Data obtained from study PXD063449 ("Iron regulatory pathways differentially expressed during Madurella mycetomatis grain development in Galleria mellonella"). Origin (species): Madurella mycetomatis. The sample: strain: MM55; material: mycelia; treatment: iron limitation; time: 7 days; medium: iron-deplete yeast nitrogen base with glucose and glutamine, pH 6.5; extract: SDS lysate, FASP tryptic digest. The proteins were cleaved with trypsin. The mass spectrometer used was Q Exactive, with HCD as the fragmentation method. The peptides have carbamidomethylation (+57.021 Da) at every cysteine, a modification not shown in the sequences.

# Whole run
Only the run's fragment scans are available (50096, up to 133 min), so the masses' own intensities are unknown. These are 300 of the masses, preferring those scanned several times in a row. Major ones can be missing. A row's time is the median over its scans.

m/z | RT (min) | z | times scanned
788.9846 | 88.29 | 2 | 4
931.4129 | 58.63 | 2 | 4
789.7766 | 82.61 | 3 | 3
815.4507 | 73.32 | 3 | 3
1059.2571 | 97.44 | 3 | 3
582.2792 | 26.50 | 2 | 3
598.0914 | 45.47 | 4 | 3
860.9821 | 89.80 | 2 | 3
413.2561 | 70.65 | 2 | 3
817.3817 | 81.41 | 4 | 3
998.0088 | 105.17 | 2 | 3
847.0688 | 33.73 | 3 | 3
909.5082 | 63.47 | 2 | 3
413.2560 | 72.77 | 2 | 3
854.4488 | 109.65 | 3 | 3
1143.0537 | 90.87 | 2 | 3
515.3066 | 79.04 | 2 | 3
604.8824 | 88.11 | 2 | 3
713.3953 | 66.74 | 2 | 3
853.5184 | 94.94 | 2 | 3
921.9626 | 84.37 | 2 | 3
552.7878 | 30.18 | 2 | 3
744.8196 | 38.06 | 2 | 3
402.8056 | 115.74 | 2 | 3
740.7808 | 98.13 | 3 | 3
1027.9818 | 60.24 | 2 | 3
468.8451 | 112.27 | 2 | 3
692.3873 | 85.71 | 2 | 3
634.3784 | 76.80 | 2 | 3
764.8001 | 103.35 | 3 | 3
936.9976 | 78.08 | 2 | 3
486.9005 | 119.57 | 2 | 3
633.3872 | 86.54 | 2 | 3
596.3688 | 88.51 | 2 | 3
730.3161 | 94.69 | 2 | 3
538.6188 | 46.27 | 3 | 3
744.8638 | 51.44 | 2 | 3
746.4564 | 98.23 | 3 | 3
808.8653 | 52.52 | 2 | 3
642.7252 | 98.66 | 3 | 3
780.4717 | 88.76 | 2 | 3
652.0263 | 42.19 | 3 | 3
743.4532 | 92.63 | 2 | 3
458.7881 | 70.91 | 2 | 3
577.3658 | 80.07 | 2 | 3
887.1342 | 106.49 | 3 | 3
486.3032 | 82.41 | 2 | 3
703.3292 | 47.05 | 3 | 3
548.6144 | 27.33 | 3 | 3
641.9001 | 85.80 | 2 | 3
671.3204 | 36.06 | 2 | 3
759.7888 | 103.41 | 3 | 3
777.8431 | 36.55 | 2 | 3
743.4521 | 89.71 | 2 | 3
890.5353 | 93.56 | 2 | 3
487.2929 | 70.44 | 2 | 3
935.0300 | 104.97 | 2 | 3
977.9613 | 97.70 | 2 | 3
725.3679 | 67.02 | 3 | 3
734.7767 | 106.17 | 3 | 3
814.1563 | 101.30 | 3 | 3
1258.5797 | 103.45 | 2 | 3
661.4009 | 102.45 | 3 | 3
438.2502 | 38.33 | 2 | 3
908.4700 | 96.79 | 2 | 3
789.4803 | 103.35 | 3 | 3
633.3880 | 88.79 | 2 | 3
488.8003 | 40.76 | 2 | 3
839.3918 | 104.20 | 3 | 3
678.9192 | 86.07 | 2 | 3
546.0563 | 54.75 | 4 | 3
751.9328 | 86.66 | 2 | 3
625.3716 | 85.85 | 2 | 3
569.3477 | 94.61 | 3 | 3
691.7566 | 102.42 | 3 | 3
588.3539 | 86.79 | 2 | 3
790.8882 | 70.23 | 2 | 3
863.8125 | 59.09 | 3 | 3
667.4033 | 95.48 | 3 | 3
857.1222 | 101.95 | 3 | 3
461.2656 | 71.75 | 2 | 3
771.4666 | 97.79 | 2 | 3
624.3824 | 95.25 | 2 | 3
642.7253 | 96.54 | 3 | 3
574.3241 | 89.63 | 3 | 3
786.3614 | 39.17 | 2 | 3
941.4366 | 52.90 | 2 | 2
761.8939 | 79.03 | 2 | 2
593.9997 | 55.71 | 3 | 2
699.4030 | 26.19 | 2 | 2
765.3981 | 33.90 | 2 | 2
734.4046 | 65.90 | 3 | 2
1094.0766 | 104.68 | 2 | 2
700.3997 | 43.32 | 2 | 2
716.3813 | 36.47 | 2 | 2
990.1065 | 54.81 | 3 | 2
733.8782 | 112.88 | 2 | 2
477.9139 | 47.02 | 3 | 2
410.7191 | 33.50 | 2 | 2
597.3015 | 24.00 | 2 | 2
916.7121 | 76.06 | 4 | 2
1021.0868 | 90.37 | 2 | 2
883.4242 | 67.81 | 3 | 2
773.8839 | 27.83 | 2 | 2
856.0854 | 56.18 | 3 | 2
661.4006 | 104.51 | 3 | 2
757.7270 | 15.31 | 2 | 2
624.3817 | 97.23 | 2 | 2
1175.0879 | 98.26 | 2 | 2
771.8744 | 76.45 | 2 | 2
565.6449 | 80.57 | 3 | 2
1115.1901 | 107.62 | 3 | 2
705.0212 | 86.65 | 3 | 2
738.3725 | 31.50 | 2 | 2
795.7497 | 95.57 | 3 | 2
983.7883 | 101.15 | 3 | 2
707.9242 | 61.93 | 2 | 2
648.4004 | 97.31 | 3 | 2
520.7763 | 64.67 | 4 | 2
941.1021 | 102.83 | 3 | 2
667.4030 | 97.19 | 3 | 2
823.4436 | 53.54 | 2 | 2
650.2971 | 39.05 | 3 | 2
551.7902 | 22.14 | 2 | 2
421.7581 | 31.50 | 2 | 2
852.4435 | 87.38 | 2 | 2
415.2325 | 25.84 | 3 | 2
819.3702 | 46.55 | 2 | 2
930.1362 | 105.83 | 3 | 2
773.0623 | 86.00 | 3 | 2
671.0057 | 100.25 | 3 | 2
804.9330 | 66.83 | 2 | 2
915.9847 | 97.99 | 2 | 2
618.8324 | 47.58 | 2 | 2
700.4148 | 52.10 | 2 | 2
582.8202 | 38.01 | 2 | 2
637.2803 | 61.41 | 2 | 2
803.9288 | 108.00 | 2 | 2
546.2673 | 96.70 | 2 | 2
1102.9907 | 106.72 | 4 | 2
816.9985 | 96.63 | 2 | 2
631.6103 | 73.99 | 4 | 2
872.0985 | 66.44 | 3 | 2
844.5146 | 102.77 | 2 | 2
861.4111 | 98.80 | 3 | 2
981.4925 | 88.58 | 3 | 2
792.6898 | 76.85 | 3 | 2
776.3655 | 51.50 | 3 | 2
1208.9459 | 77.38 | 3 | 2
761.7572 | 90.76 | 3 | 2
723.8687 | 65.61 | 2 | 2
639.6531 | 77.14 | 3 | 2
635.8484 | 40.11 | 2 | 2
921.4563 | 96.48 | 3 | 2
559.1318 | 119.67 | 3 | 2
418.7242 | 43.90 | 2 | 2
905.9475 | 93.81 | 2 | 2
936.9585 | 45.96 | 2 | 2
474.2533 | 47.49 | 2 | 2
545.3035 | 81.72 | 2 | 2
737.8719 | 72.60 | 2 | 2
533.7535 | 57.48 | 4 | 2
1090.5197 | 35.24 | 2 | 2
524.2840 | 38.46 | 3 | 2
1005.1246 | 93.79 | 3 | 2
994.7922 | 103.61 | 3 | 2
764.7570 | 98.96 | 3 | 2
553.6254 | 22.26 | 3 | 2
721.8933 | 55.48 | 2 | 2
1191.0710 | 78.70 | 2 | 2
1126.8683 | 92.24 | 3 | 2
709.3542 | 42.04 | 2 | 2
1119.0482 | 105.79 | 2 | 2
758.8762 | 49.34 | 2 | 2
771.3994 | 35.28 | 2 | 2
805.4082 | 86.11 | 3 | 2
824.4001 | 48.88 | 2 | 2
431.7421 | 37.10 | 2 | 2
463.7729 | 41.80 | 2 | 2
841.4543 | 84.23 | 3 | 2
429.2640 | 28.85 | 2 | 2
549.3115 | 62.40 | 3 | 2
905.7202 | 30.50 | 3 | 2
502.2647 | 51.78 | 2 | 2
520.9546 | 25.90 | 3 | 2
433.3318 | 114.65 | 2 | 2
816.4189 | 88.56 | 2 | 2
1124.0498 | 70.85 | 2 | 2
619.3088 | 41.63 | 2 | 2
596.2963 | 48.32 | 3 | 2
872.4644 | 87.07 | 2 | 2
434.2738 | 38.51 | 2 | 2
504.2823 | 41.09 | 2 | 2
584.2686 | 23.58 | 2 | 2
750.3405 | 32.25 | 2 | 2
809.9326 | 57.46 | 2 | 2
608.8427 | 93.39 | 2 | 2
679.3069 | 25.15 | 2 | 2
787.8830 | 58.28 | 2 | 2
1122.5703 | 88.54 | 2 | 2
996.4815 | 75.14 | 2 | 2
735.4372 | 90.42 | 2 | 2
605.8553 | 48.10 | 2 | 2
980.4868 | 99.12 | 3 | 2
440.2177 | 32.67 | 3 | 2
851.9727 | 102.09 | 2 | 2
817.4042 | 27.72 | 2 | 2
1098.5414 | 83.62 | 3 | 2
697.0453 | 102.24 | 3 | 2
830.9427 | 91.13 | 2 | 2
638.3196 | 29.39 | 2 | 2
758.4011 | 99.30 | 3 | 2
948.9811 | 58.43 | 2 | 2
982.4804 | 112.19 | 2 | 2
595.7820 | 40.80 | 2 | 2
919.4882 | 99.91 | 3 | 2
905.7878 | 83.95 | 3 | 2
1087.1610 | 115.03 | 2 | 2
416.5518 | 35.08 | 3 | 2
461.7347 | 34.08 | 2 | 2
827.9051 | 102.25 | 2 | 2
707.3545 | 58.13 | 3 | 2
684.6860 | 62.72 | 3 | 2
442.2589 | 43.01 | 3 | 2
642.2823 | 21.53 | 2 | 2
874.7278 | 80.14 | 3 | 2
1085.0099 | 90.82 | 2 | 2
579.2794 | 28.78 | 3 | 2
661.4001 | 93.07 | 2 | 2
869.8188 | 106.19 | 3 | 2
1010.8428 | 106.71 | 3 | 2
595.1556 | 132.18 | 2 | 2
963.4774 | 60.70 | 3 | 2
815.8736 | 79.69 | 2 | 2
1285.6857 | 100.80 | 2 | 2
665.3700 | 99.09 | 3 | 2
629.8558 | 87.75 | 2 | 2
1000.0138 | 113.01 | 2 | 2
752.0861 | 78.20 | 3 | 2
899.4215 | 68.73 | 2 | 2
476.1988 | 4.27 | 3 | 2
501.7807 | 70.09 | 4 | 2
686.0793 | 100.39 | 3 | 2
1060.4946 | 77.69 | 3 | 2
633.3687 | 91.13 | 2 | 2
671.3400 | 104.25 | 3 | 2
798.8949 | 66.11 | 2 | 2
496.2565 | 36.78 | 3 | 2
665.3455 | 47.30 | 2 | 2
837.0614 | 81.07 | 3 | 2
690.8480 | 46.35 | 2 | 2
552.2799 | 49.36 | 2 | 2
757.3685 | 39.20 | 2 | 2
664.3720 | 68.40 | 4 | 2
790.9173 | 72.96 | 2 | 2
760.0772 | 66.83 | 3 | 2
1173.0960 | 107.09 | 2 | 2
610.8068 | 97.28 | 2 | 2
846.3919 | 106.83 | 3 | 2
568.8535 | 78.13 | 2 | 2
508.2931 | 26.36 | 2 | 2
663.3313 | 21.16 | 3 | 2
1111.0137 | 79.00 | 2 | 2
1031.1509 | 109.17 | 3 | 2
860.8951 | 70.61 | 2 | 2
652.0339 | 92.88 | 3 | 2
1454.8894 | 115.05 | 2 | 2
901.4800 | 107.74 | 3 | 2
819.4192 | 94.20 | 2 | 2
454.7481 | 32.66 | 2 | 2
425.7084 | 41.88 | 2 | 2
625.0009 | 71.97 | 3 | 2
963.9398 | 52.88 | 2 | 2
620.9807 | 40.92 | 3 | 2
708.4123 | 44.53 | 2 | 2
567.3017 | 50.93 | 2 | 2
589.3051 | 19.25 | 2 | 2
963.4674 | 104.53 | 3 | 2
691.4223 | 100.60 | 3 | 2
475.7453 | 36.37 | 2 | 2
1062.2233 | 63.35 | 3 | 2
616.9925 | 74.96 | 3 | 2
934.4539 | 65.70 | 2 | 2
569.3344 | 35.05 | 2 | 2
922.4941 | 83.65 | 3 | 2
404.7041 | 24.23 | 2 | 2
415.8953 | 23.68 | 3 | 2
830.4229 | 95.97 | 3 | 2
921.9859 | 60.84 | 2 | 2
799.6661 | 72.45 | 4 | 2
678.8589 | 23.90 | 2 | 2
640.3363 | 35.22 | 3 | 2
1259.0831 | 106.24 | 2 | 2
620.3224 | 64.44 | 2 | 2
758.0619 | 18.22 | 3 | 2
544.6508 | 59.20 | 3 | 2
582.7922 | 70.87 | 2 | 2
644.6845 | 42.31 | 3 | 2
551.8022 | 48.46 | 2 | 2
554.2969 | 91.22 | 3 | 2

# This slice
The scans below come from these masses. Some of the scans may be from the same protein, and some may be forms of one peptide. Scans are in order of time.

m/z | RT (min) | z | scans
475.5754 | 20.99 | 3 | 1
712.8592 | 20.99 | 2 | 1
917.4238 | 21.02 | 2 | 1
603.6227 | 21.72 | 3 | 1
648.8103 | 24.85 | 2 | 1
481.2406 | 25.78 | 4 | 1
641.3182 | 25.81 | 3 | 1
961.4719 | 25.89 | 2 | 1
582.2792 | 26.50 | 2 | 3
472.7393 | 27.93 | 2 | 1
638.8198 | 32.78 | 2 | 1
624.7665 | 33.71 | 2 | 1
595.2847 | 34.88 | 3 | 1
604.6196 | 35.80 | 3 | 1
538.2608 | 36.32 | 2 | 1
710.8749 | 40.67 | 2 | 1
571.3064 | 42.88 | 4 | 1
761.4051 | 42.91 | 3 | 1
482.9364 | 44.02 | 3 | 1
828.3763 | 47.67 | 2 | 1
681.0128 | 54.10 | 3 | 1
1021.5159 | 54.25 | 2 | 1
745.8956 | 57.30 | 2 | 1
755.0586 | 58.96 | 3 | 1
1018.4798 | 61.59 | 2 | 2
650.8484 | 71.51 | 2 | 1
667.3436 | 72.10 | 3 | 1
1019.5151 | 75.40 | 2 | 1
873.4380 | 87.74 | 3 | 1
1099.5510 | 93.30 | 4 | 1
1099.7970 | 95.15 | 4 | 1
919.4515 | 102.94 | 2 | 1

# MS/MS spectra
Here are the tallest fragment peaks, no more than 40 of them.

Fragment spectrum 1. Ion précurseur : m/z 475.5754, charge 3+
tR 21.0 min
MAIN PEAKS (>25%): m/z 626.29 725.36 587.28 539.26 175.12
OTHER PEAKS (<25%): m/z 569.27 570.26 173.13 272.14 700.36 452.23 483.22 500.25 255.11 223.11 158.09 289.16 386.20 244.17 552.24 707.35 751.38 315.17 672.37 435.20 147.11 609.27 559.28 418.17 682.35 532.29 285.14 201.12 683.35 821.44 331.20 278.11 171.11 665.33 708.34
Suggested sequence: KGEANSIVSSYNR
Match confidence: 0.99
Source protein: Aconitate hydratase, mitochondrial (MMYC01_203991, A0A175W3J0)
Assigned peaks: y1-NH3 at 158.09; SI-CO internal at 173.13; y1 at 175.12; SI internal at 201.12; y2-NH3 at 272.14; YN internal at 278.11; b6-H2O++ at 285.14; y2 at 289.16; b3 at 315.17; b4 at 386.20; y3-NH3 at 435.20; y3 at 452.23; b5-NH3 at 483.22; b5 at 500.25; y4 at 539.26; a6 at 559.28; b6-H2O at 569.27; b6-NH3 at 570.26; b6 at 587.28; y5-NH3 at 609.27; y5 at 626.29; a7 at 672.37; b7-H2O at 682.35; b7 at 700.36; y6-H2O at 707.35; y6 at 725.36

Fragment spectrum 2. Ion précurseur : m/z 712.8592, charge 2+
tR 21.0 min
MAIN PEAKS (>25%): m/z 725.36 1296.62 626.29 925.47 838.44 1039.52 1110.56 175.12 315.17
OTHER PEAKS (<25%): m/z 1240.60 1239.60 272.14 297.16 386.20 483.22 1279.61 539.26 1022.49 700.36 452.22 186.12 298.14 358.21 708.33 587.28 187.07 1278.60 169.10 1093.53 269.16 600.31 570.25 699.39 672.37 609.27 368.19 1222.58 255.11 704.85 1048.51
Same neutral mass as scan 1, in a different charge state and at about the same time. The peaks in common include that scan's b4, b6, b7, y1, y3, y4, y5 and y6.
Suggested sequence: KGEANSIVSSYNR
Match confidence: 0.99
Source protein: Aconitate hydratase, mitochondrial (MMYC01_203991, A0A175W3J0)
Assigned peaks: b2-NH3 at 169.10; y1 at 175.12; b2 at 186.12; GE internal at 187.07; y2-NH3 at 272.14; b3-H2O at 297.16; b3-NH3 at 298.14; b3 at 315.17; a4 at 358.21; b4-H2O at 368.19; b4 at 386.20; y3 at 452.22; b5-NH3 at 483.22; y4 at 539.26; b6-NH3 at 570.25; b6 at 587.28; y5-NH3 at 609.27; y5 at 626.29; a7 at 672.37; b7 at 700.36; y6-NH3 at 708.33; y6 at 725.36; y7 at 838.44; y8 at 925.47; y9-NH3 at 1022.49; y9 at 1039.52; y10-NH3 at 1093.53; y10 at 1110.56; y11-NH3 at 1222.58; y11 at 1239.60; y11 isotope at 1240.60; y12-H2O at 1278.60; y12-H2O isotope at 1279.61; y12 at 1296.62

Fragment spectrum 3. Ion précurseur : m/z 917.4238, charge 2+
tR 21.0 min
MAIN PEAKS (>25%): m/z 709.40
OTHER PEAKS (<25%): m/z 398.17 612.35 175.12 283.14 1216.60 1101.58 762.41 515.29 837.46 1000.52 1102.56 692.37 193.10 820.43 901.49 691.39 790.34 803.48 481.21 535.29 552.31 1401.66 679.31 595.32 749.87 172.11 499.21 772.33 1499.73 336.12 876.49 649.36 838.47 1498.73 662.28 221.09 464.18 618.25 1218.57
Suggested sequence: GYDPGQDTYQPPPKDR
Match confidence: 0.99
Source protein: Aconitate hydratase, mitochondrial (MMYC01_203991, A0A175W3J0)
Assigned peaks: y1 at 175.12; a2 at 193.10; b2 at 221.09; PGQ internal at 283.14; b3 at 336.12; DPGQ internal at 398.17; y4 at 515.29; PPPKD internal at 535.29; y5-NH3 at 595.32; y5 at 612.35; b6 at 618.25; PGQDTY internal at 662.28; y6-H2O at 691.39; y6-NH3 at 692.37; y6 at 709.40; y13++ at 749.87; y7-NH3 at 820.43; y7 at 837.46; y8 at 1000.52; y9 at 1101.58; y10 at 1216.60; y13 at 1498.73; y13 isotope at 1499.73

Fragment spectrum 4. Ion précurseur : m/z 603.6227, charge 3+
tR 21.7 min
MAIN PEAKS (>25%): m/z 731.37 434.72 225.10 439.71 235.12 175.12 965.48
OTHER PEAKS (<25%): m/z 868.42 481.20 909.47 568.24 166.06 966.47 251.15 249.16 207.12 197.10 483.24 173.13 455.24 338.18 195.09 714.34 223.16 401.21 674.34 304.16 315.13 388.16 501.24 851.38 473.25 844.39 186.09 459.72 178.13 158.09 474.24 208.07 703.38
Suggested sequence: LYSHLDDPHGQEIER
Match confidence: 0.99
Source protein: Aconitate hydratase, mitochondrial (MMYC01_203991, A0A175W3J0)
Assigned peaks: y1-NH3 at 158.09; y1 at 175.12; GQ internal at 186.09; HG internal at 195.09; SH-CO internal at 197.10; PH-CO internal at 207.12; HL-CO internal at 223.16; SH internal at 225.10; PH internal at 235.12; a2 at 249.16; HL internal at 251.15; y2 at 304.16; GQE internal at 315.13; SHL internal at 338.18; YSH internal at 388.16; y7++ at 434.72; a4 at 473.25; y8-H2O++ at 474.24; HLDD internal at 481.20; y8++ at 483.24; b4 at 501.24; y5 at 674.34; y6-NH3 at 714.34; y6 at 731.37; b7 at 844.39; y7 at 868.42; y8 at 965.48

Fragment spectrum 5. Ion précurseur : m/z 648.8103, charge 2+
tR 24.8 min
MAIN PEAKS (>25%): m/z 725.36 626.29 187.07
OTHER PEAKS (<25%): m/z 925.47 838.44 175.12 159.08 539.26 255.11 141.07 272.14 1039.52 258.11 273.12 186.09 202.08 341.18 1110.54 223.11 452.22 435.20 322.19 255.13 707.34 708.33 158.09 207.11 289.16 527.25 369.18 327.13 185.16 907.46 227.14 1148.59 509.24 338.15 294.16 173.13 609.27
Compared with scan 2, this peptide measures about 128.10 Da lighter. Recurring here: that scan's y3, y4, y5, y6, y7, y8, y9 and y10. Moved by the same mass: scan 2's b3 to 187.07 (b2 here), b4 to 258.11 (b3 here).
Suggested sequence: GEANSIVSSYNR
Match confidence: 0.99
Source protein: Aconitate hydratase, mitochondrial (MMYC01_203991, A0A175W3J0)
Assigned peaks: y1-NH3 at 158.09; a2 at 159.08; y1 at 175.12; AN internal at 186.09; b2 at 187.07; NS internal at 202.08; ANS-H2O internal at 255.11; b3 at 258.11; y2-NH3 at 272.14; ANS internal at 273.12; y2 at 289.16; y3-NH3 at 435.20; y3 at 452.22; y4 at 539.26; y5 at 626.29; y6-H2O at 707.34; y6-NH3 at 708.33; y6 at 725.36; y7 at 838.44; y8-H2O at 907.46; y8 at 925.47; y9 at 1039.52; y10 at 1110.54

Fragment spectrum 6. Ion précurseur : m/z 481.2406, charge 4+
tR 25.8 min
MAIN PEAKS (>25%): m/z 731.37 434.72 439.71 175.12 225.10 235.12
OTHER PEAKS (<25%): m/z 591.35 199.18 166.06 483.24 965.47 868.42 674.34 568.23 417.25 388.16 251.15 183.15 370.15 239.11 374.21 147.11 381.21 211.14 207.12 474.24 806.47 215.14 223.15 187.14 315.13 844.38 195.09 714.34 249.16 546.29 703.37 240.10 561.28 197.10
Relative to scan 4, the neutral mass is about 113.09 Da heavier. Recurring here: that scan's y1, y5, y6, y7, y7++, y8 and y8++. Shifted by that mass: scan 4's y2 to 417.25 (y3 here).
Suggested sequence: ILYSHLDDPHGQEIER
Match confidence: 0.90
Source protein: Aconitate hydratase, mitochondrial (MMYC01_203991, A0A175W3J0)
Assigned peaks: y1 at 175.12; HG internal at 195.09; SH-CO internal at 197.10; a2 at 199.18; PH-CO internal at 207.12; HL-CO internal at 223.15; SH internal at 225.10; PH internal at 235.12; HL internal at 251.15; GQE internal at 315.13; YSH-H2O internal at 370.15; YSH internal at 388.16; y3 at 417.25; y7++ at 434.72; y8-H2O++ at 474.24; y8++ at 483.24; y4 at 546.29; y5 at 674.34; y6-NH3 at 714.34; y6 at 731.37; y7 at 868.42; y8 at 965.47

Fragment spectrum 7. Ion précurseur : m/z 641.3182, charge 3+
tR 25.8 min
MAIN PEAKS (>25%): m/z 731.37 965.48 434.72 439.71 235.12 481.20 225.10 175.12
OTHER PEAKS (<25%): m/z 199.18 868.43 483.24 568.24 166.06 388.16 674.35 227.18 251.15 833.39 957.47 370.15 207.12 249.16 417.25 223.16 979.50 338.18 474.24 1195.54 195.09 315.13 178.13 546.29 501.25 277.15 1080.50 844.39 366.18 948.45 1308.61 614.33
The same neutral mass as scan 6, at another charge and at about the same time. The peaks in common include that scan's y3, y4, y5, y6, y7, y7++, y8 and y8++.
Suggested sequence: ILYSHLDDPHGQEIER
Match confidence: 0.99
Source protein: Aconitate hydratase, mitochondrial (MMYC01_203991, A0A175W3J0)
Assigned peaks: y1 at 175.12; HG internal at 195.09; a2 at 199.18; PH-CO internal at 207.12; HL-CO internal at 223.16; SH internal at 225.10; b2 at 227.18; PH internal at 235.12; LY-CO internal at 249.16; HL internal at 251.15; LY internal at 277.15; GQE internal at 315.13; SHL internal at 338.18; HLD internal at 366.18; YSH-H2O internal at 370.15; YSH internal at 388.16; y3 at 417.25; y7++ at 434.72; y8-H2O++ at 474.24; HLDD internal at 481.20; y8++ at 483.24; LYSH internal at 501.25; y4 at 546.29; b5 at 614.33; y5 at 674.35; y6 at 731.37; y7 at 868.43; y8-NH3 at 948.45; b8 at 957.47; y8 at 965.48; y9 at 1080.50; y10 at 1195.54; y11 at 1308.61

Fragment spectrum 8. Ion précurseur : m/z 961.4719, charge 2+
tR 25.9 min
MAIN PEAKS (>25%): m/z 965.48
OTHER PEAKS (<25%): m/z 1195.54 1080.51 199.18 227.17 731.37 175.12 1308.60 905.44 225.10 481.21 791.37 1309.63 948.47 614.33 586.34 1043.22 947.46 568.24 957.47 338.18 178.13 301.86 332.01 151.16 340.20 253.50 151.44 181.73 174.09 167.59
Same neutral mass as scan 7, at another charge and at about the same time. The peaks in common include scan 7's b5, b8, y1, y6, y8, y9, y10 and y11.
Suggested sequence: ILYSHLDDPHGQEIER
Match confidence: 0.90
Source protein: Aconitate hydratase, mitochondrial (MMYC01_203991, A0A175W3J0)
Assigned peaks: y1 at 175.12; a2 at 199.18; SH internal at 225.10; b2 at 227.17; SHL internal at 338.18; HLDD internal at 481.21; a5 at 586.34; b5 at 614.33; y6 at 731.37; y8-H2O at 947.46; y8-NH3 at 948.47; b8 at 957.47; y8 at 965.48; y9 at 1080.51; y10 at 1195.54; y11 at 1308.60

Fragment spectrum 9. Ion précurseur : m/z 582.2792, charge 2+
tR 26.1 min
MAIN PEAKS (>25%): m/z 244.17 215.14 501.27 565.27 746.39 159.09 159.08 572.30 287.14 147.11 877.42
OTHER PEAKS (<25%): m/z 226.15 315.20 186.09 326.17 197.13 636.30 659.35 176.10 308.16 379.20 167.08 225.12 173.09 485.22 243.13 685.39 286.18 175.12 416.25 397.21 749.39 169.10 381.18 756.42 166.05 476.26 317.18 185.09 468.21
Suggested sequence: TGQMSGWTAPK
Match confidence: 0.99
Source protein: Aconitate hydratase, mitochondrial (MMYC01_203991, A0A175W3J0)
Assigned peaks: y1 at 147.11; b2 at 159.08; imm. W at 159.09; y2-H2O at 226.15; y2 at 244.17; b3 at 287.14; y3 at 315.20; y4 at 416.25; y6 at 659.35; y7 at 746.39; y8 at 877.42

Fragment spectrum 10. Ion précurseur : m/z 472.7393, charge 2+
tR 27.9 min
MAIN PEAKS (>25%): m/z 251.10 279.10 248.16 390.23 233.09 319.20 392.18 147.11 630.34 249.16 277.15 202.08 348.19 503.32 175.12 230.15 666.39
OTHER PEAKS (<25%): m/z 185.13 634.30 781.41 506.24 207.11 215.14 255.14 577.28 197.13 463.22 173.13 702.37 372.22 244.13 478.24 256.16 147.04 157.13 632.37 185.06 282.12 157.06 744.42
Suggested sequence: YDYLAATK
Match confidence: 0.99
Source protein: Aconitate hydratase, mitochondrial (MMYC01_203991, A0A175W3J0)
Assigned peaks: y1 at 147.11; LA-CO internal at 157.13; LA internal at 185.13; y2-H2O at 230.15; AAT internal at 244.13; y2 at 248.16; YL-CO internal at 249.16; a2 at 251.10; LAA internal at 256.16; YL internal at 277.15; b2 at 279.10; y3 at 319.20; YLA internal at 348.19; y4-H2O at 372.22; y4 at 390.23; DYL internal at 392.18; DYLA internal at 463.22; y5 at 503.32; y6 at 666.39; y7 at 781.41

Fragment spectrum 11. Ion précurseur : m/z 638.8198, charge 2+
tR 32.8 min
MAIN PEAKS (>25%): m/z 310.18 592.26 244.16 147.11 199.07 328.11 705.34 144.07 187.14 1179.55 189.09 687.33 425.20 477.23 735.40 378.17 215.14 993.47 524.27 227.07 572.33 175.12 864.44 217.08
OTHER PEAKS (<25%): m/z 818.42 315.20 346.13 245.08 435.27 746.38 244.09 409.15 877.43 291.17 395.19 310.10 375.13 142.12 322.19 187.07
Against scan 9, this peptide measures about 113.08 Da heavier. Shared peaks include that scan's y1, y2, y3, y7 and y8.
Suggested sequence: LTGQMSGWTAPK
Match confidence: 0.99
Source protein: Aconitate hydratase, mitochondrial (MMYC01_203991, A0A175W3J0)
Assigned peaks: y1 at 147.11; a2 at 187.14; b2 at 215.14; y2 at 244.16; y3 at 315.20; y7 at 746.38; y8 at 877.43
Further peaks fit a co-eluting peptide: VGEEEYHLFR, charge 2, m/z 639.81; its peaks: y1 at 175.12; y2 at 322.19; y3 at 435.27; y4 at 572.33; y5 at 735.40; y6 at 864.44; y9 at 1179.55

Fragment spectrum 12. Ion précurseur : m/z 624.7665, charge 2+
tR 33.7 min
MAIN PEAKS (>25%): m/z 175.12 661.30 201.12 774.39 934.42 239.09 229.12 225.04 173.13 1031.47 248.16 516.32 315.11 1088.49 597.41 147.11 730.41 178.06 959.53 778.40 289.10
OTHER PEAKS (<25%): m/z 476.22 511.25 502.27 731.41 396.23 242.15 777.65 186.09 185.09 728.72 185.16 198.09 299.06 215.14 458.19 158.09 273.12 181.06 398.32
Suggested sequence: CGPCIGQWDR
Match confidence: 0.99
Source protein: Aconitate hydratase, mitochondrial (MMYC01_203991, A0A175W3J0)
Assigned peaks: y1-NH3 at 158.09; y1 at 175.12; y2-NH3 at 273.12; b3 at 315.11; y3 at 476.22; y5 at 661.30; y6 at 774.39; y7 at 934.42; y8 at 1031.47; y9 at 1088.49

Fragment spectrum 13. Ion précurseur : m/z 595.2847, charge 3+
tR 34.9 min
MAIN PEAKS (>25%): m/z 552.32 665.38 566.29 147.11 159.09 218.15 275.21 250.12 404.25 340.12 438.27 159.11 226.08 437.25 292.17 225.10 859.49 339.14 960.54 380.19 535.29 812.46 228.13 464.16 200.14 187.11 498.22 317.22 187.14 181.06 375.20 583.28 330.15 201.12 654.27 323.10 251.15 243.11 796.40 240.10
Suggested sequence: QNNWEEGNFINYKK
Match confidence: 0.90
Source protein: Aconitate hydratase, mitochondrial (MMYC01_203991, A0A175W3J0)
Assigned peaks: y1 at 147.11; imm. W at 159.09; b2-H2O at 225.10; b2-NH3 at 226.08; b2 at 243.11; y2 at 275.21; b3-H2O at 339.14; b3-NH3 at 340.12; NFI internal at 375.20; y3 at 438.27; y4-NH3 at 535.29; y4 at 552.32; b5-H2O at 654.27; y6 at 812.46

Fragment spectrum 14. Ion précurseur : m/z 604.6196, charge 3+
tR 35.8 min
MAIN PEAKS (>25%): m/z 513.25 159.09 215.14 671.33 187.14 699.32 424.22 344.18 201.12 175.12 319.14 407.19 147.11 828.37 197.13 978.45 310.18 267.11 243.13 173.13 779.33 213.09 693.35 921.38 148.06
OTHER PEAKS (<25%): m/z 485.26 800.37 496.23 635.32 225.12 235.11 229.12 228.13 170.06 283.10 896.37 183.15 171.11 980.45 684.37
Suggested sequence: RQNNWEEGNFINYK
Match confidence: 0.99
Source protein: Aconitate hydratase, mitochondrial (MMYC01_203991, A0A175W3J0)
Assigned peaks: y1 at 147.11; imm. W at 159.09; y2 at 310.18; y3-NH3 at 407.19; y3 at 424.22; a4 at 485.26; b4-NH3 at 496.23; b4 at 513.25; y5 at 684.37; a6 at 800.37; b6 at 828.37

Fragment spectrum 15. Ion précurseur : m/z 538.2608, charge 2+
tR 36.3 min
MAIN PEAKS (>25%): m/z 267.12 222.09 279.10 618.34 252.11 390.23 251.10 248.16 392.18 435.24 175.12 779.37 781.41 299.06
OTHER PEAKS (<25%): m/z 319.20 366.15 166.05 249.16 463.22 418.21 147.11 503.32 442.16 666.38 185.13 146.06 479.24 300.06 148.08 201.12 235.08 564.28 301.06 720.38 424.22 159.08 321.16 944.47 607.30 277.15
Relative to scan 10, the neutral mass is about 131.04 Da heavier. The peaks in common include that scan's y1, y2, y3, y4, y5, y6 and y7.
Suggested sequence: MYDYLAATK
Match confidence: 0.99
Source protein: Aconitate hydratase, mitochondrial (MMYC01_203991, A0A175W3J0)
Assigned peaks: y1 at 147.11; y2 at 248.16; a2 at 267.12; y3 at 319.20; y4 at 390.23; DYL internal at 392.18; YDY internal at 442.16; DYLA internal at 463.22; y5 at 503.32; y6 at 666.38; y7 at 781.41; y8 at 944.47

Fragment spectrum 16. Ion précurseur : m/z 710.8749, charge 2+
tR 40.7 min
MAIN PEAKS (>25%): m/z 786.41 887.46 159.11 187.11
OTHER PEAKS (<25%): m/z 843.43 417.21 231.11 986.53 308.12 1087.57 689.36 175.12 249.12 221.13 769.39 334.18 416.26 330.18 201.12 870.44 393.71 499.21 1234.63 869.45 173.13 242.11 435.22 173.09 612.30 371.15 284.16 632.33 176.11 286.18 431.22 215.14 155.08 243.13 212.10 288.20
Suggested sequence: SVFTVTPGSEQIR
Match confidence: 0.99
Source protein: Aconitate hydratase, mitochondrial (MMYC01_203991, A0A175W3J0)
Assigned peaks: PG internal at 155.08; a2 at 159.11; TV-CO internal at 173.13; y1 at 175.12; b2 at 187.11; TV internal at 201.12; FT-CO internal at 221.13; FT-H2O internal at 231.11; PGS internal at 242.11; FT internal at 249.12; y2 at 288.20; b3 at 334.18; PGSE internal at 371.15; y7++ at 393.71; y3 at 416.26; b4-H2O at 417.21; b4 at 435.22; PGSEQ internal at 499.21; PGSEQI internal at 612.30; y5 at 632.33; y6 at 689.36; y7-NH3 at 769.39; y7 at 786.41; y8-H2O at 869.45; y8-NH3 at 870.44; y8 at 887.46; y9 at 986.53; y10 at 1087.57; y11 at 1234.63

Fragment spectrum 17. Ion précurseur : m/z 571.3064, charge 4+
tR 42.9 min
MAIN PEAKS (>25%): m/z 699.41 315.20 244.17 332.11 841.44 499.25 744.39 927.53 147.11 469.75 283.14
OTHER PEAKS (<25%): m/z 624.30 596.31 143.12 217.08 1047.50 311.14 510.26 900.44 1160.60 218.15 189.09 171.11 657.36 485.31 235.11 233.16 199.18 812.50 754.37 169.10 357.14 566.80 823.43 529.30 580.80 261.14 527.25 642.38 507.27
Suggested sequence: LKDKDGNEFLLAPPSGDGLPAK
Match confidence: 0.99
Source protein: Aconitate hydratase, mitochondrial (MMYC01_203991, A0A175W3J0)
Assigned peaks: y1 at 147.11; y2 at 218.15; y3 at 315.20; PSGD internal at 357.14; y10++ at 469.75; b4 at 485.31; PSGDGL internal at 527.25; p-H2O++++ at 566.80; b10++ at 580.80; b6 at 657.36; y8 at 744.39; b7-NH3 at 754.37; y9-H2O at 823.43; y9 at 841.44; b8 at 900.44; b9 at 1047.50; b10 at 1160.60

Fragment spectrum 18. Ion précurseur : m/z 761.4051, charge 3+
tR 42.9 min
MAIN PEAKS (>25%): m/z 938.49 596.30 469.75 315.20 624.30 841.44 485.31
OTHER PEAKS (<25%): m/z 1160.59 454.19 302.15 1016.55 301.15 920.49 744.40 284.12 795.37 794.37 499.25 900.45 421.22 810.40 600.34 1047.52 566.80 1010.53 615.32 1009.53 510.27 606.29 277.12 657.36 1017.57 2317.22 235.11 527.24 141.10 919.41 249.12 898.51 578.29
Same neutral mass as scan 17, in a different charge state and at about the same time. Shared peaks include scan 17's b6, b8, b9, b10, y3, y8, y9 and y10++.
Suggested sequence: LKDKDGNEFLLAPPSGDGLPAK
Match confidence: 0.99
Source protein: Aconitate hydratase, mitochondrial (MMYC01_203991, A0A175W3J0)
Assigned peaks: EF-CO internal at 249.12; EF internal at 277.12; KDG internal at 301.15; y3 at 315.20; y9++ at 421.22; PPSGD internal at 454.19; y10++ at 469.75; b4 at 485.31; PSGDGL internal at 527.24; b5 at 600.34; b6 at 657.36; y8 at 744.40; y9 at 841.44; b8 at 900.45; y10-H2O at 920.49; y10 at 938.49; y11 at 1009.53; y11 isotope at 1010.53; b9 at 1047.52; b10 at 1160.59

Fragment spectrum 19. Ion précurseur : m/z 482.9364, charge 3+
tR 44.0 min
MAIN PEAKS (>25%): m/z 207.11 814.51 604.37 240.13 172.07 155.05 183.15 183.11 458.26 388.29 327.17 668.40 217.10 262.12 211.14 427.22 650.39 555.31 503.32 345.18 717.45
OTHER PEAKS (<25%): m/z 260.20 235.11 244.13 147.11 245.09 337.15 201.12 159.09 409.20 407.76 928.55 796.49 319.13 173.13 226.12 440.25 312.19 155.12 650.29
Suggested sequence: GNLSFNPLTDKLK
Match confidence: 0.99
Source protein: Aconitate hydratase, mitochondrial (MMYC01_203991, A0A175W3J0)
Assigned peaks: y1 at 147.11; b2-NH3 at 155.05; b2 at 172.07; y2 at 260.20; PLT internal at 312.19; TDK-H2O internal at 327.17; TDK internal at 345.18; y3 at 388.29; y7++ at 407.76; PLTD internal at 427.22; LTDK internal at 458.26; y4 at 503.32; PLTDK internal at 555.31; y5 at 604.37; PLTDKL internal at 668.40; y6 at 717.45; y7-H2O at 796.49; y7 at 814.51; y8 at 928.55

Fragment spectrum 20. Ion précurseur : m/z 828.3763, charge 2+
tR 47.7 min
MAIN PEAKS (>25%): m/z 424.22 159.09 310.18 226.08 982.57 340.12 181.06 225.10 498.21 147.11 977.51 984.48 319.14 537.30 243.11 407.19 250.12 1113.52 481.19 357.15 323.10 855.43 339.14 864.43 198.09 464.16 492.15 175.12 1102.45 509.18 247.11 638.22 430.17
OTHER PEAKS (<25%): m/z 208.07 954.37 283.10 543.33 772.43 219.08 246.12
Compared with scan 13, this peptide measures about 128.09 Da lighter. Shared peaks include that scan's b2 and y1. Moved by the same mass: that scan's y3 to 310.18 (y2 here), y4 to 424.22 (y3 here).
Suggested sequence: QNNWEEGNFINYK
Match confidence: 0.99
Source protein: Aconitate hydratase, mitochondrial (MMYC01_203991, A0A175W3J0)
Assigned peaks: y1 at 147.11; imm. W at 159.09; b2-H2O at 225.10; b2-NH3 at 226.08; b2 at 243.11; y2 at 310.18; GNF internal at 319.14; b3-H2O at 339.14; b3-NH3 at 340.12; b3 at 357.15; y3-NH3 at 407.19; y3 at 424.22; NWE internal at 430.17; y4 at 537.30; y7 at 855.43; b8-H2O at 954.37; y8 at 984.48; y9 at 1113.52

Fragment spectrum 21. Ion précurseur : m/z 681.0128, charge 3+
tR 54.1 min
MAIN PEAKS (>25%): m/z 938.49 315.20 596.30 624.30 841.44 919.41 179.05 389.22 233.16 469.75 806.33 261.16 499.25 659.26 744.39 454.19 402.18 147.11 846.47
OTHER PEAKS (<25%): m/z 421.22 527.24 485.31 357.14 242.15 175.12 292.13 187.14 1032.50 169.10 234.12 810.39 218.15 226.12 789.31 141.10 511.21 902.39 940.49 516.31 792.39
Against scan 18, the neutral mass is about 241.18 Da lighter. Recurring here: that scan's y3, y8, y9, y9++, y10 and y10++. Shifted by that mass: that scan's b8 to 659.26 (b6 here), b9 to 806.33 (b7 here), b10 to 919.41 (b8 here).
Suggested sequence: DKDGNEFLLAPPSGDGLPAK
Match confidence: 0.99
Source protein: Aconitate hydratase, mitochondrial (MMYC01_203991, A0A175W3J0)
Assigned peaks: AP-CO internal at 141.10; y1 at 147.11; AP internal at 169.10; y2 at 218.15; b2-H2O at 226.12; FL-CO internal at 233.16; FL internal at 261.16; y3 at 315.20; PSGD internal at 357.14; y9++ at 421.22; PPSGD internal at 454.19; y10++ at 469.75; y5 at 485.31; PPSGDG internal at 511.21; PSGDGL internal at 527.24; b6 at 659.26; y8 at 744.39; b7-NH3 at 789.31; b7 at 806.33; y9 at 841.44; b8-NH3 at 902.39; b8 at 919.41; y10 at 938.49; b9 at 1032.50

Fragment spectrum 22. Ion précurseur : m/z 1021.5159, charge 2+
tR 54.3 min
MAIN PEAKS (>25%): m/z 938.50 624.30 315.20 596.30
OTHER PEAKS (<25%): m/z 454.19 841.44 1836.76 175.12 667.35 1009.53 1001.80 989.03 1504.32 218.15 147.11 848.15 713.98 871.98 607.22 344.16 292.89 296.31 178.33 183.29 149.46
Suggested sequence: DKDGNEFLLAPPSGDGLPAK at M+1
Match confidence: 0.90
Source protein: Aconitate hydratase, mitochondrial (MMYC01_203991, A0A175W3J0)
Assigned peaks: y1 at 147.11; y2 at 218.15; y3 at 315.20; PPSGD internal at 454.19; y9 at 841.44; y10 at 938.50; y11 at 1009.53

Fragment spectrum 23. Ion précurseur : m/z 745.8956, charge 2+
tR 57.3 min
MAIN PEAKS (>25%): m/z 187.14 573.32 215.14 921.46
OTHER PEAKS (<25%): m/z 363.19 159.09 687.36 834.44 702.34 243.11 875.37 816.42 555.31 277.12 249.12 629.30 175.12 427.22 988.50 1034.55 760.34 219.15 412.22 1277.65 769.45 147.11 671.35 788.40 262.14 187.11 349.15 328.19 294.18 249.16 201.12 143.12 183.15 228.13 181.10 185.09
Suggested sequence: TIAGNLSFNPLTDK
Match confidence: 0.99
Source protein: Aconitate hydratase, mitochondrial (MMYC01_203991, A0A175W3J0)
Assigned peaks: y1 at 147.11; a2 at 187.14; LS internal at 201.12; b2 at 215.14; NL internal at 228.13; AGN internal at 243.11; y2 at 262.14; SFN internal at 349.15; y3 at 363.19; PLTD internal at 427.22; y5-H2O at 555.31; y5 at 573.32; y6 at 687.36; y7-H2O at 816.42; y7 at 834.44; y8 at 921.46; y9 at 1034.55

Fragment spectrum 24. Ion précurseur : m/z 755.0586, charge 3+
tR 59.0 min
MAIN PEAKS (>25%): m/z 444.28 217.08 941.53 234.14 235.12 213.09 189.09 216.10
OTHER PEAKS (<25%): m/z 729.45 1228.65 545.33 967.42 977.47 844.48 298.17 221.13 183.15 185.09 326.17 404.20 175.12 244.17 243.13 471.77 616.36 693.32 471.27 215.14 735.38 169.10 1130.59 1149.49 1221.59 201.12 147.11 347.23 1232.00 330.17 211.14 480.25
Suggested sequence: SELEPHINGPFTPDLATPISK
Match confidence: 0.99
Source protein: Aconitate hydratase, mitochondrial (MMYC01_203991, A0A175W3J0)
Assigned peaks: y1 at 147.11; PI-CO internal at 183.15; PD-CO internal at 185.09; a2 at 189.09; IS internal at 201.12; PI internal at 211.14; PD internal at 213.09; EL-CO internal at 215.14; b2 at 217.08; y2 at 234.14; PH internal at 235.12; EL internal at 243.13; PIS internal at 298.17; PDL internal at 326.17; b3 at 330.17; y3 at 347.23; y4 at 444.28; y9++ at 471.27; y9++ isotope at 471.77; y5 at 545.33; y6 at 616.36; b6 at 693.32; y7 at 729.45; y8 at 844.48; y9 at 941.53; b9 at 977.47; b11 at 1221.59

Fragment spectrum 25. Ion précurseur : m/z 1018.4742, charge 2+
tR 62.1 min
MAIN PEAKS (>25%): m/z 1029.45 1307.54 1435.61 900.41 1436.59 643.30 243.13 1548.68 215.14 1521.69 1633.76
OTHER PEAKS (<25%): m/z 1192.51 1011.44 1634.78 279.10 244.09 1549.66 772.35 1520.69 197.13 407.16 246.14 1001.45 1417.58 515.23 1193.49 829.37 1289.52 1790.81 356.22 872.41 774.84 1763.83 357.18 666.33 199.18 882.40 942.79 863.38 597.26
Suggested sequence: ELREDEGAEYDQLIEIN
Match confidence: 0.99
Source protein: Aconitate hydratase, mitochondrial (MMYC01_203991, A0A175W3J0)
Assigned peaks: a2 at 215.14; b2 at 243.13; DQ internal at 244.09; y2 at 246.14; YD internal at 279.10; y3-H2O at 357.18; YDQ internal at 407.16; b9++ at 515.23; b5 at 643.30; b6 at 772.35; b13++ at 774.84; b7 at 829.37; a8 at 872.41; b8-H2O at 882.40; b8 at 900.41; a9 at 1001.45; b9-H2O at 1011.44; b9 at 1029.45; b10 at 1192.51; b11-H2O at 1289.52; b11 at 1307.54; b12-H2O at 1417.58; b12 at 1435.61; a13 at 1520.69; a13 isotope at 1521.69; b13 at 1548.68; b15 at 1790.81

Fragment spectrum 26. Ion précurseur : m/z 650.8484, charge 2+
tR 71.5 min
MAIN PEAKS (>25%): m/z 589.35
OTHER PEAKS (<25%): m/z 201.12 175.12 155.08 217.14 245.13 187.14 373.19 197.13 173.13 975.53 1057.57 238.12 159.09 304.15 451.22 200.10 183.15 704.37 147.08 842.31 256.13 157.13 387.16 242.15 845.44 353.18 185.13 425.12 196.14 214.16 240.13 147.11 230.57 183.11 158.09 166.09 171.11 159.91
Suggested sequence: no reliable match

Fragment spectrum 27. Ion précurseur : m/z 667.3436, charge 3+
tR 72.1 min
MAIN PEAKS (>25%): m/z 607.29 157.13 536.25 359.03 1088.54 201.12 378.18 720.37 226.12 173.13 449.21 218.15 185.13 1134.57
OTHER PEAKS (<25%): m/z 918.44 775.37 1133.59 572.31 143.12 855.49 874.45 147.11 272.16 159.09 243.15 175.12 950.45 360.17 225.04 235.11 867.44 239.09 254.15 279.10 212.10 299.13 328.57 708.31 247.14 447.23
Suggested sequence: AISINKEVYDFLASACAK
Match confidence: 0.99
Source protein: Aconitate hydratase, mitochondrial (MMYC01_203991, A0A175W3J0)
Assigned peaks: y1 at 147.11; a2 at 157.13; b2 at 185.13; y2-NH3 at 201.12; y2 at 218.15; NK internal at 243.15; b3-H2O at 254.15; b3 at 272.16; YD internal at 279.10; y3-H2O at 360.17; y3 at 378.18; y4 at 449.21; y5 at 536.25; y6 at 607.29; y7 at 720.37; b8 at 855.49; y8 at 867.44; b10 at 1133.59

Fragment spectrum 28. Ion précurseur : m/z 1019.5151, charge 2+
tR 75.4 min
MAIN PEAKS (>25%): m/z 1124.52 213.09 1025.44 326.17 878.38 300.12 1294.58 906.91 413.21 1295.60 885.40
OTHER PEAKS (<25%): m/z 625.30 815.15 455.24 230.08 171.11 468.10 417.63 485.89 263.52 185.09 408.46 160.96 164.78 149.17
Suggested sequence: NDGNPATHAFVTSPDLVVAL
Match confidence: 0.60
Other possibilities: none of these (0.40)
Source protein: Aconitate hydratase, mitochondrial (MMYC01_203991, A0A175W3J0), if the peptide is right
Assigned peaks: b2 at 230.08; SPD internal at 300.12; PDL internal at 326.17; SPDL internal at 413.21; b9 at 878.38; b10 at 1025.44; b11 at 1124.52; b13-H2O at 1294.58

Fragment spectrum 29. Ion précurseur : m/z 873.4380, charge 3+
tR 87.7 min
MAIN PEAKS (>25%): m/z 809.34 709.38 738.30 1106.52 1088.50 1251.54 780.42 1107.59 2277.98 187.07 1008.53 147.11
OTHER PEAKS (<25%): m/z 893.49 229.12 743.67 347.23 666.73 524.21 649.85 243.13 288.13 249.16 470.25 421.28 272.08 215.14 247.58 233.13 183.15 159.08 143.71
Suggested sequence: DAVADEHAPISYLEVDLASFQSIK
Match confidence: 0.90
Source protein: Retinol dehydrogenase 13 (MMYC01_209389, A0A175VPQ7)
Assigned peaks: y1 at 147.11; a2 at 159.08; b2 at 187.07; LE-CO internal at 215.14; EV internal at 229.12; LE internal at 243.13; y3 at 347.23; y6 at 709.38; b7 at 738.30; y7 at 780.42; b8 at 809.34; y9 at 1008.53; b11-H2O at 1088.50; b11 at 1106.52; y10 at 1107.59; b12-H2O at 1251.54

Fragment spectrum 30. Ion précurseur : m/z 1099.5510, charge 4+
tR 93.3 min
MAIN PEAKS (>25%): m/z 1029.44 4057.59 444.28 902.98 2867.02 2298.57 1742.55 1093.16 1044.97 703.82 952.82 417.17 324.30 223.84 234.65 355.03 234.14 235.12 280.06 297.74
Suggested sequence: ELREDEGAEYDQLIEINLSELEPHINGPFTPDLATPISK at M+2
Match confidence: 0.60
Other possibilities: none of these (0.40)
Source protein: Aconitate hydratase, mitochondrial (MMYC01_203991, A0A175W3J0), if the peptide is right
Assigned peaks: y2 at 234.14; y4 at 444.28; y17++ at 902.98; b9 at 1029.44

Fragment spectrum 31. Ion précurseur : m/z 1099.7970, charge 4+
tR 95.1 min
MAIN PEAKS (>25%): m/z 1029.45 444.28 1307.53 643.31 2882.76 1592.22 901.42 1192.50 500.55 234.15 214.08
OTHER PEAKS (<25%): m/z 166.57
Suggested sequence: ELREDEGAEYDQLIEINLSELEPHIN(+0.98)GPFTPDLATPISK at M+2
Match confidence: 0.45
Other possibilities: ELREDEGAEYDQLIEIN(+0.98)LSELEPHINGPFTPDLATPISK at M+2 (0.10); none of these (0.45)
Source protein: Aconitate hydratase, mitochondrial (MMYC01_203991, A0A175W3J0), if the peptide is right
Assigned peaks (top candidate): y2 at 234.15; y4 at 444.28; b5 at 643.31; b9 at 1029.45; b10 at 1192.50; b11 at 1307.53

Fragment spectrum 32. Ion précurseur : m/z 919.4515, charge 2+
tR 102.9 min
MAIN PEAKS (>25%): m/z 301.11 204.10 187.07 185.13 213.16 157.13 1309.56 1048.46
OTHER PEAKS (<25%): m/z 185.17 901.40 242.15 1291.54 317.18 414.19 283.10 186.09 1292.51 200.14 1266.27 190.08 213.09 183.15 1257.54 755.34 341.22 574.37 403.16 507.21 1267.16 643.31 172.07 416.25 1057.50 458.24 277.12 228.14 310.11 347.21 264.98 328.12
Suggested sequence: DGQLQTFEEFGGIVLAN
Match confidence: 0.99
Source protein: Aconitate hydratase, mitochondrial (MMYC01_203991, A0A175W3J0)
Assigned peaks: LA-CO internal at 157.13; LA internal at 185.13; IV-CO internal at 185.17; y2-H2O at 186.09; y2-NH3 at 187.07; y2 at 204.10; IV internal at 213.16; GGI internal at 228.14; QL internal at 242.15; FE internal at 277.12; b3-H2O at 283.10; b3 at 301.11; y3 at 317.18; b4 at 414.19; y4 at 416.25; b6 at 643.31; b8-H2O at 901.40; b9 at 1048.46; b12-H2O at 1291.54; b12 at 1309.56

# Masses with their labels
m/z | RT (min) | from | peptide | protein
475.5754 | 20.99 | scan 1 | KGEANSIVSSYNR | Aconitate hydratase, mitochondrial (A0A175W3J0)
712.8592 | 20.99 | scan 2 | KGEANSIVSSYNR | Aconitate hydratase, mitochondrial (A0A175W3J0)
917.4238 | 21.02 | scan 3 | GYDPGQDTYQPPPKDR | Aconitate hydratase, mitochondrial (A0A175W3J0)
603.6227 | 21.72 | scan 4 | LYSHLDDPHGQEIER | Aconitate hydratase, mitochondrial (A0A175W3J0)
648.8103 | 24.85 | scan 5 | GEANSIVSSYNR | Aconitate hydratase, mitochondrial (A0A175W3J0)
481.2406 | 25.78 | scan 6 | ILYSHLDDPHGQEIER | Aconitate hydratase, mitochondrial (A0A175W3J0)
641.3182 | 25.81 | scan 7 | ILYSHLDDPHGQEIER | Aconitate hydratase, mitochondrial (A0A175W3J0)
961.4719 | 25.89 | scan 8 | ILYSHLDDPHGQEIER | Aconitate hydratase, mitochondrial (A0A175W3J0)
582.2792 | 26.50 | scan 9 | TGQMSGWTAPK | Aconitate hydratase, mitochondrial (A0A175W3J0)
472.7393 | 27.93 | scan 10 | YDYLAATK | Aconitate hydratase, mitochondrial (A0A175W3J0)
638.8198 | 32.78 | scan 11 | LTGQMSGWTAPK | Aconitate hydratase, mitochondrial (A0A175W3J0)
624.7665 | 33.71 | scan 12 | CGPCIGQWDR | Aconitate hydratase, mitochondrial (A0A175W3J0)
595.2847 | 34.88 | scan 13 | QNNWEEGNFINYKK | Aconitate hydratase, mitochondrial (A0A175W3J0)
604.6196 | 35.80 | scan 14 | RQNNWEEGNFINYK | Aconitate hydratase, mitochondrial (A0A175W3J0)
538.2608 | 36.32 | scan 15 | MYDYLAATK | Aconitate hydratase, mitochondrial (A0A175W3J0)
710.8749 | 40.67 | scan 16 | SVFTVTPGSEQIR | Aconitate hydratase, mitochondrial (A0A175W3J0)
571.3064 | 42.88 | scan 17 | LKDKDGNEFLLAPPSGDGLPAK | Aconitate hydratase, mitochondrial (A0A175W3J0)
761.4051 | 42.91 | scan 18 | LKDKDGNEFLLAPPSGDGLPAK | Aconitate hydratase, mitochondrial (A0A175W3J0)
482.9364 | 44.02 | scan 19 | GNLSFNPLTDKLK | Aconitate hydratase, mitochondrial (A0A175W3J0)
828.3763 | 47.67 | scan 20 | QNNWEEGNFINYK | Aconitate hydratase, mitochondrial (A0A175W3J0)
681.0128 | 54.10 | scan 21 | DKDGNEFLLAPPSGDGLPAK | Aconitate hydratase, mitochondrial (A0A175W3J0)
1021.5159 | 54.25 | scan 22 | DKDGNEFLLAPPSGDGLPAK at M+1 | Aconitate hydratase, mitochondrial (A0A175W3J0)
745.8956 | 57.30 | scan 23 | TIAGNLSFNPLTDK | Aconitate hydratase, mitochondrial (A0A175W3J0)
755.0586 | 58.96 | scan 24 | SELEPHINGPFTPDLATPISK | Aconitate hydratase, mitochondrial (A0A175W3J0)
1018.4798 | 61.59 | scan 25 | ELREDEGAEYDQLIEIN | Aconitate hydratase, mitochondrial (A0A175W3J0)
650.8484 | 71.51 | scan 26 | not assigned | -
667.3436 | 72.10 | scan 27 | AISINKEVYDFLASACAK | Aconitate hydratase, mitochondrial (A0A175W3J0)
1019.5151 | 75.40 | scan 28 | NDGNPATHAFVTSPDLVVAL (uncertain) | Aconitate hydratase, mitochondrial (A0A175W3J0), if the peptide is right
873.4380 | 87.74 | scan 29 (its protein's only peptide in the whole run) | DAVADEHAPISYLEVDLASFQSIK | Retinol dehydrogenase 13 (A0A175VPQ7) (rests on one peptide)
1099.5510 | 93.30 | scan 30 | ELREDEGAEYDQLIEINLSELEPHINGPFTPDLATPISK at M+2 (uncertain) | Aconitate hydratase, mitochondrial (A0A175W3J0), if the peptide is right
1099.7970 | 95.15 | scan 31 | ELREDEGAEYDQLIEINLSELEPHIN(+0.98)GPFTPDLATPISK at M+2 (only a guess) | Aconitate hydratase, mitochondrial (A0A175W3J0), if the peptide is right
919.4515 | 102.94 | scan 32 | DGQLQTFEEFGGIVLAN | Aconitate hydratase, mitochondrial (A0A175W3J0)

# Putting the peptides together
- Scans 1, 2, 3, 4, 5, 6, 7, 8, 9, 10, 11, 12, 13, 14, 15, 16, 17, 18, 19, 20, 21, 22, 23, 24, 25, 27 and 32: 22 peptides of Aconitate hydratase, mitochondrial (MMYC01_203991, A0A175W3J0). These scans cover residues 39-53, 75-90, 149-166, 240-251, 309-317, 331-347, 349-369, 418-430, 436-452, 454-463, 468-480 and 506-557 of its 786 residues. Scans 28, 30 and 31 may belong here too.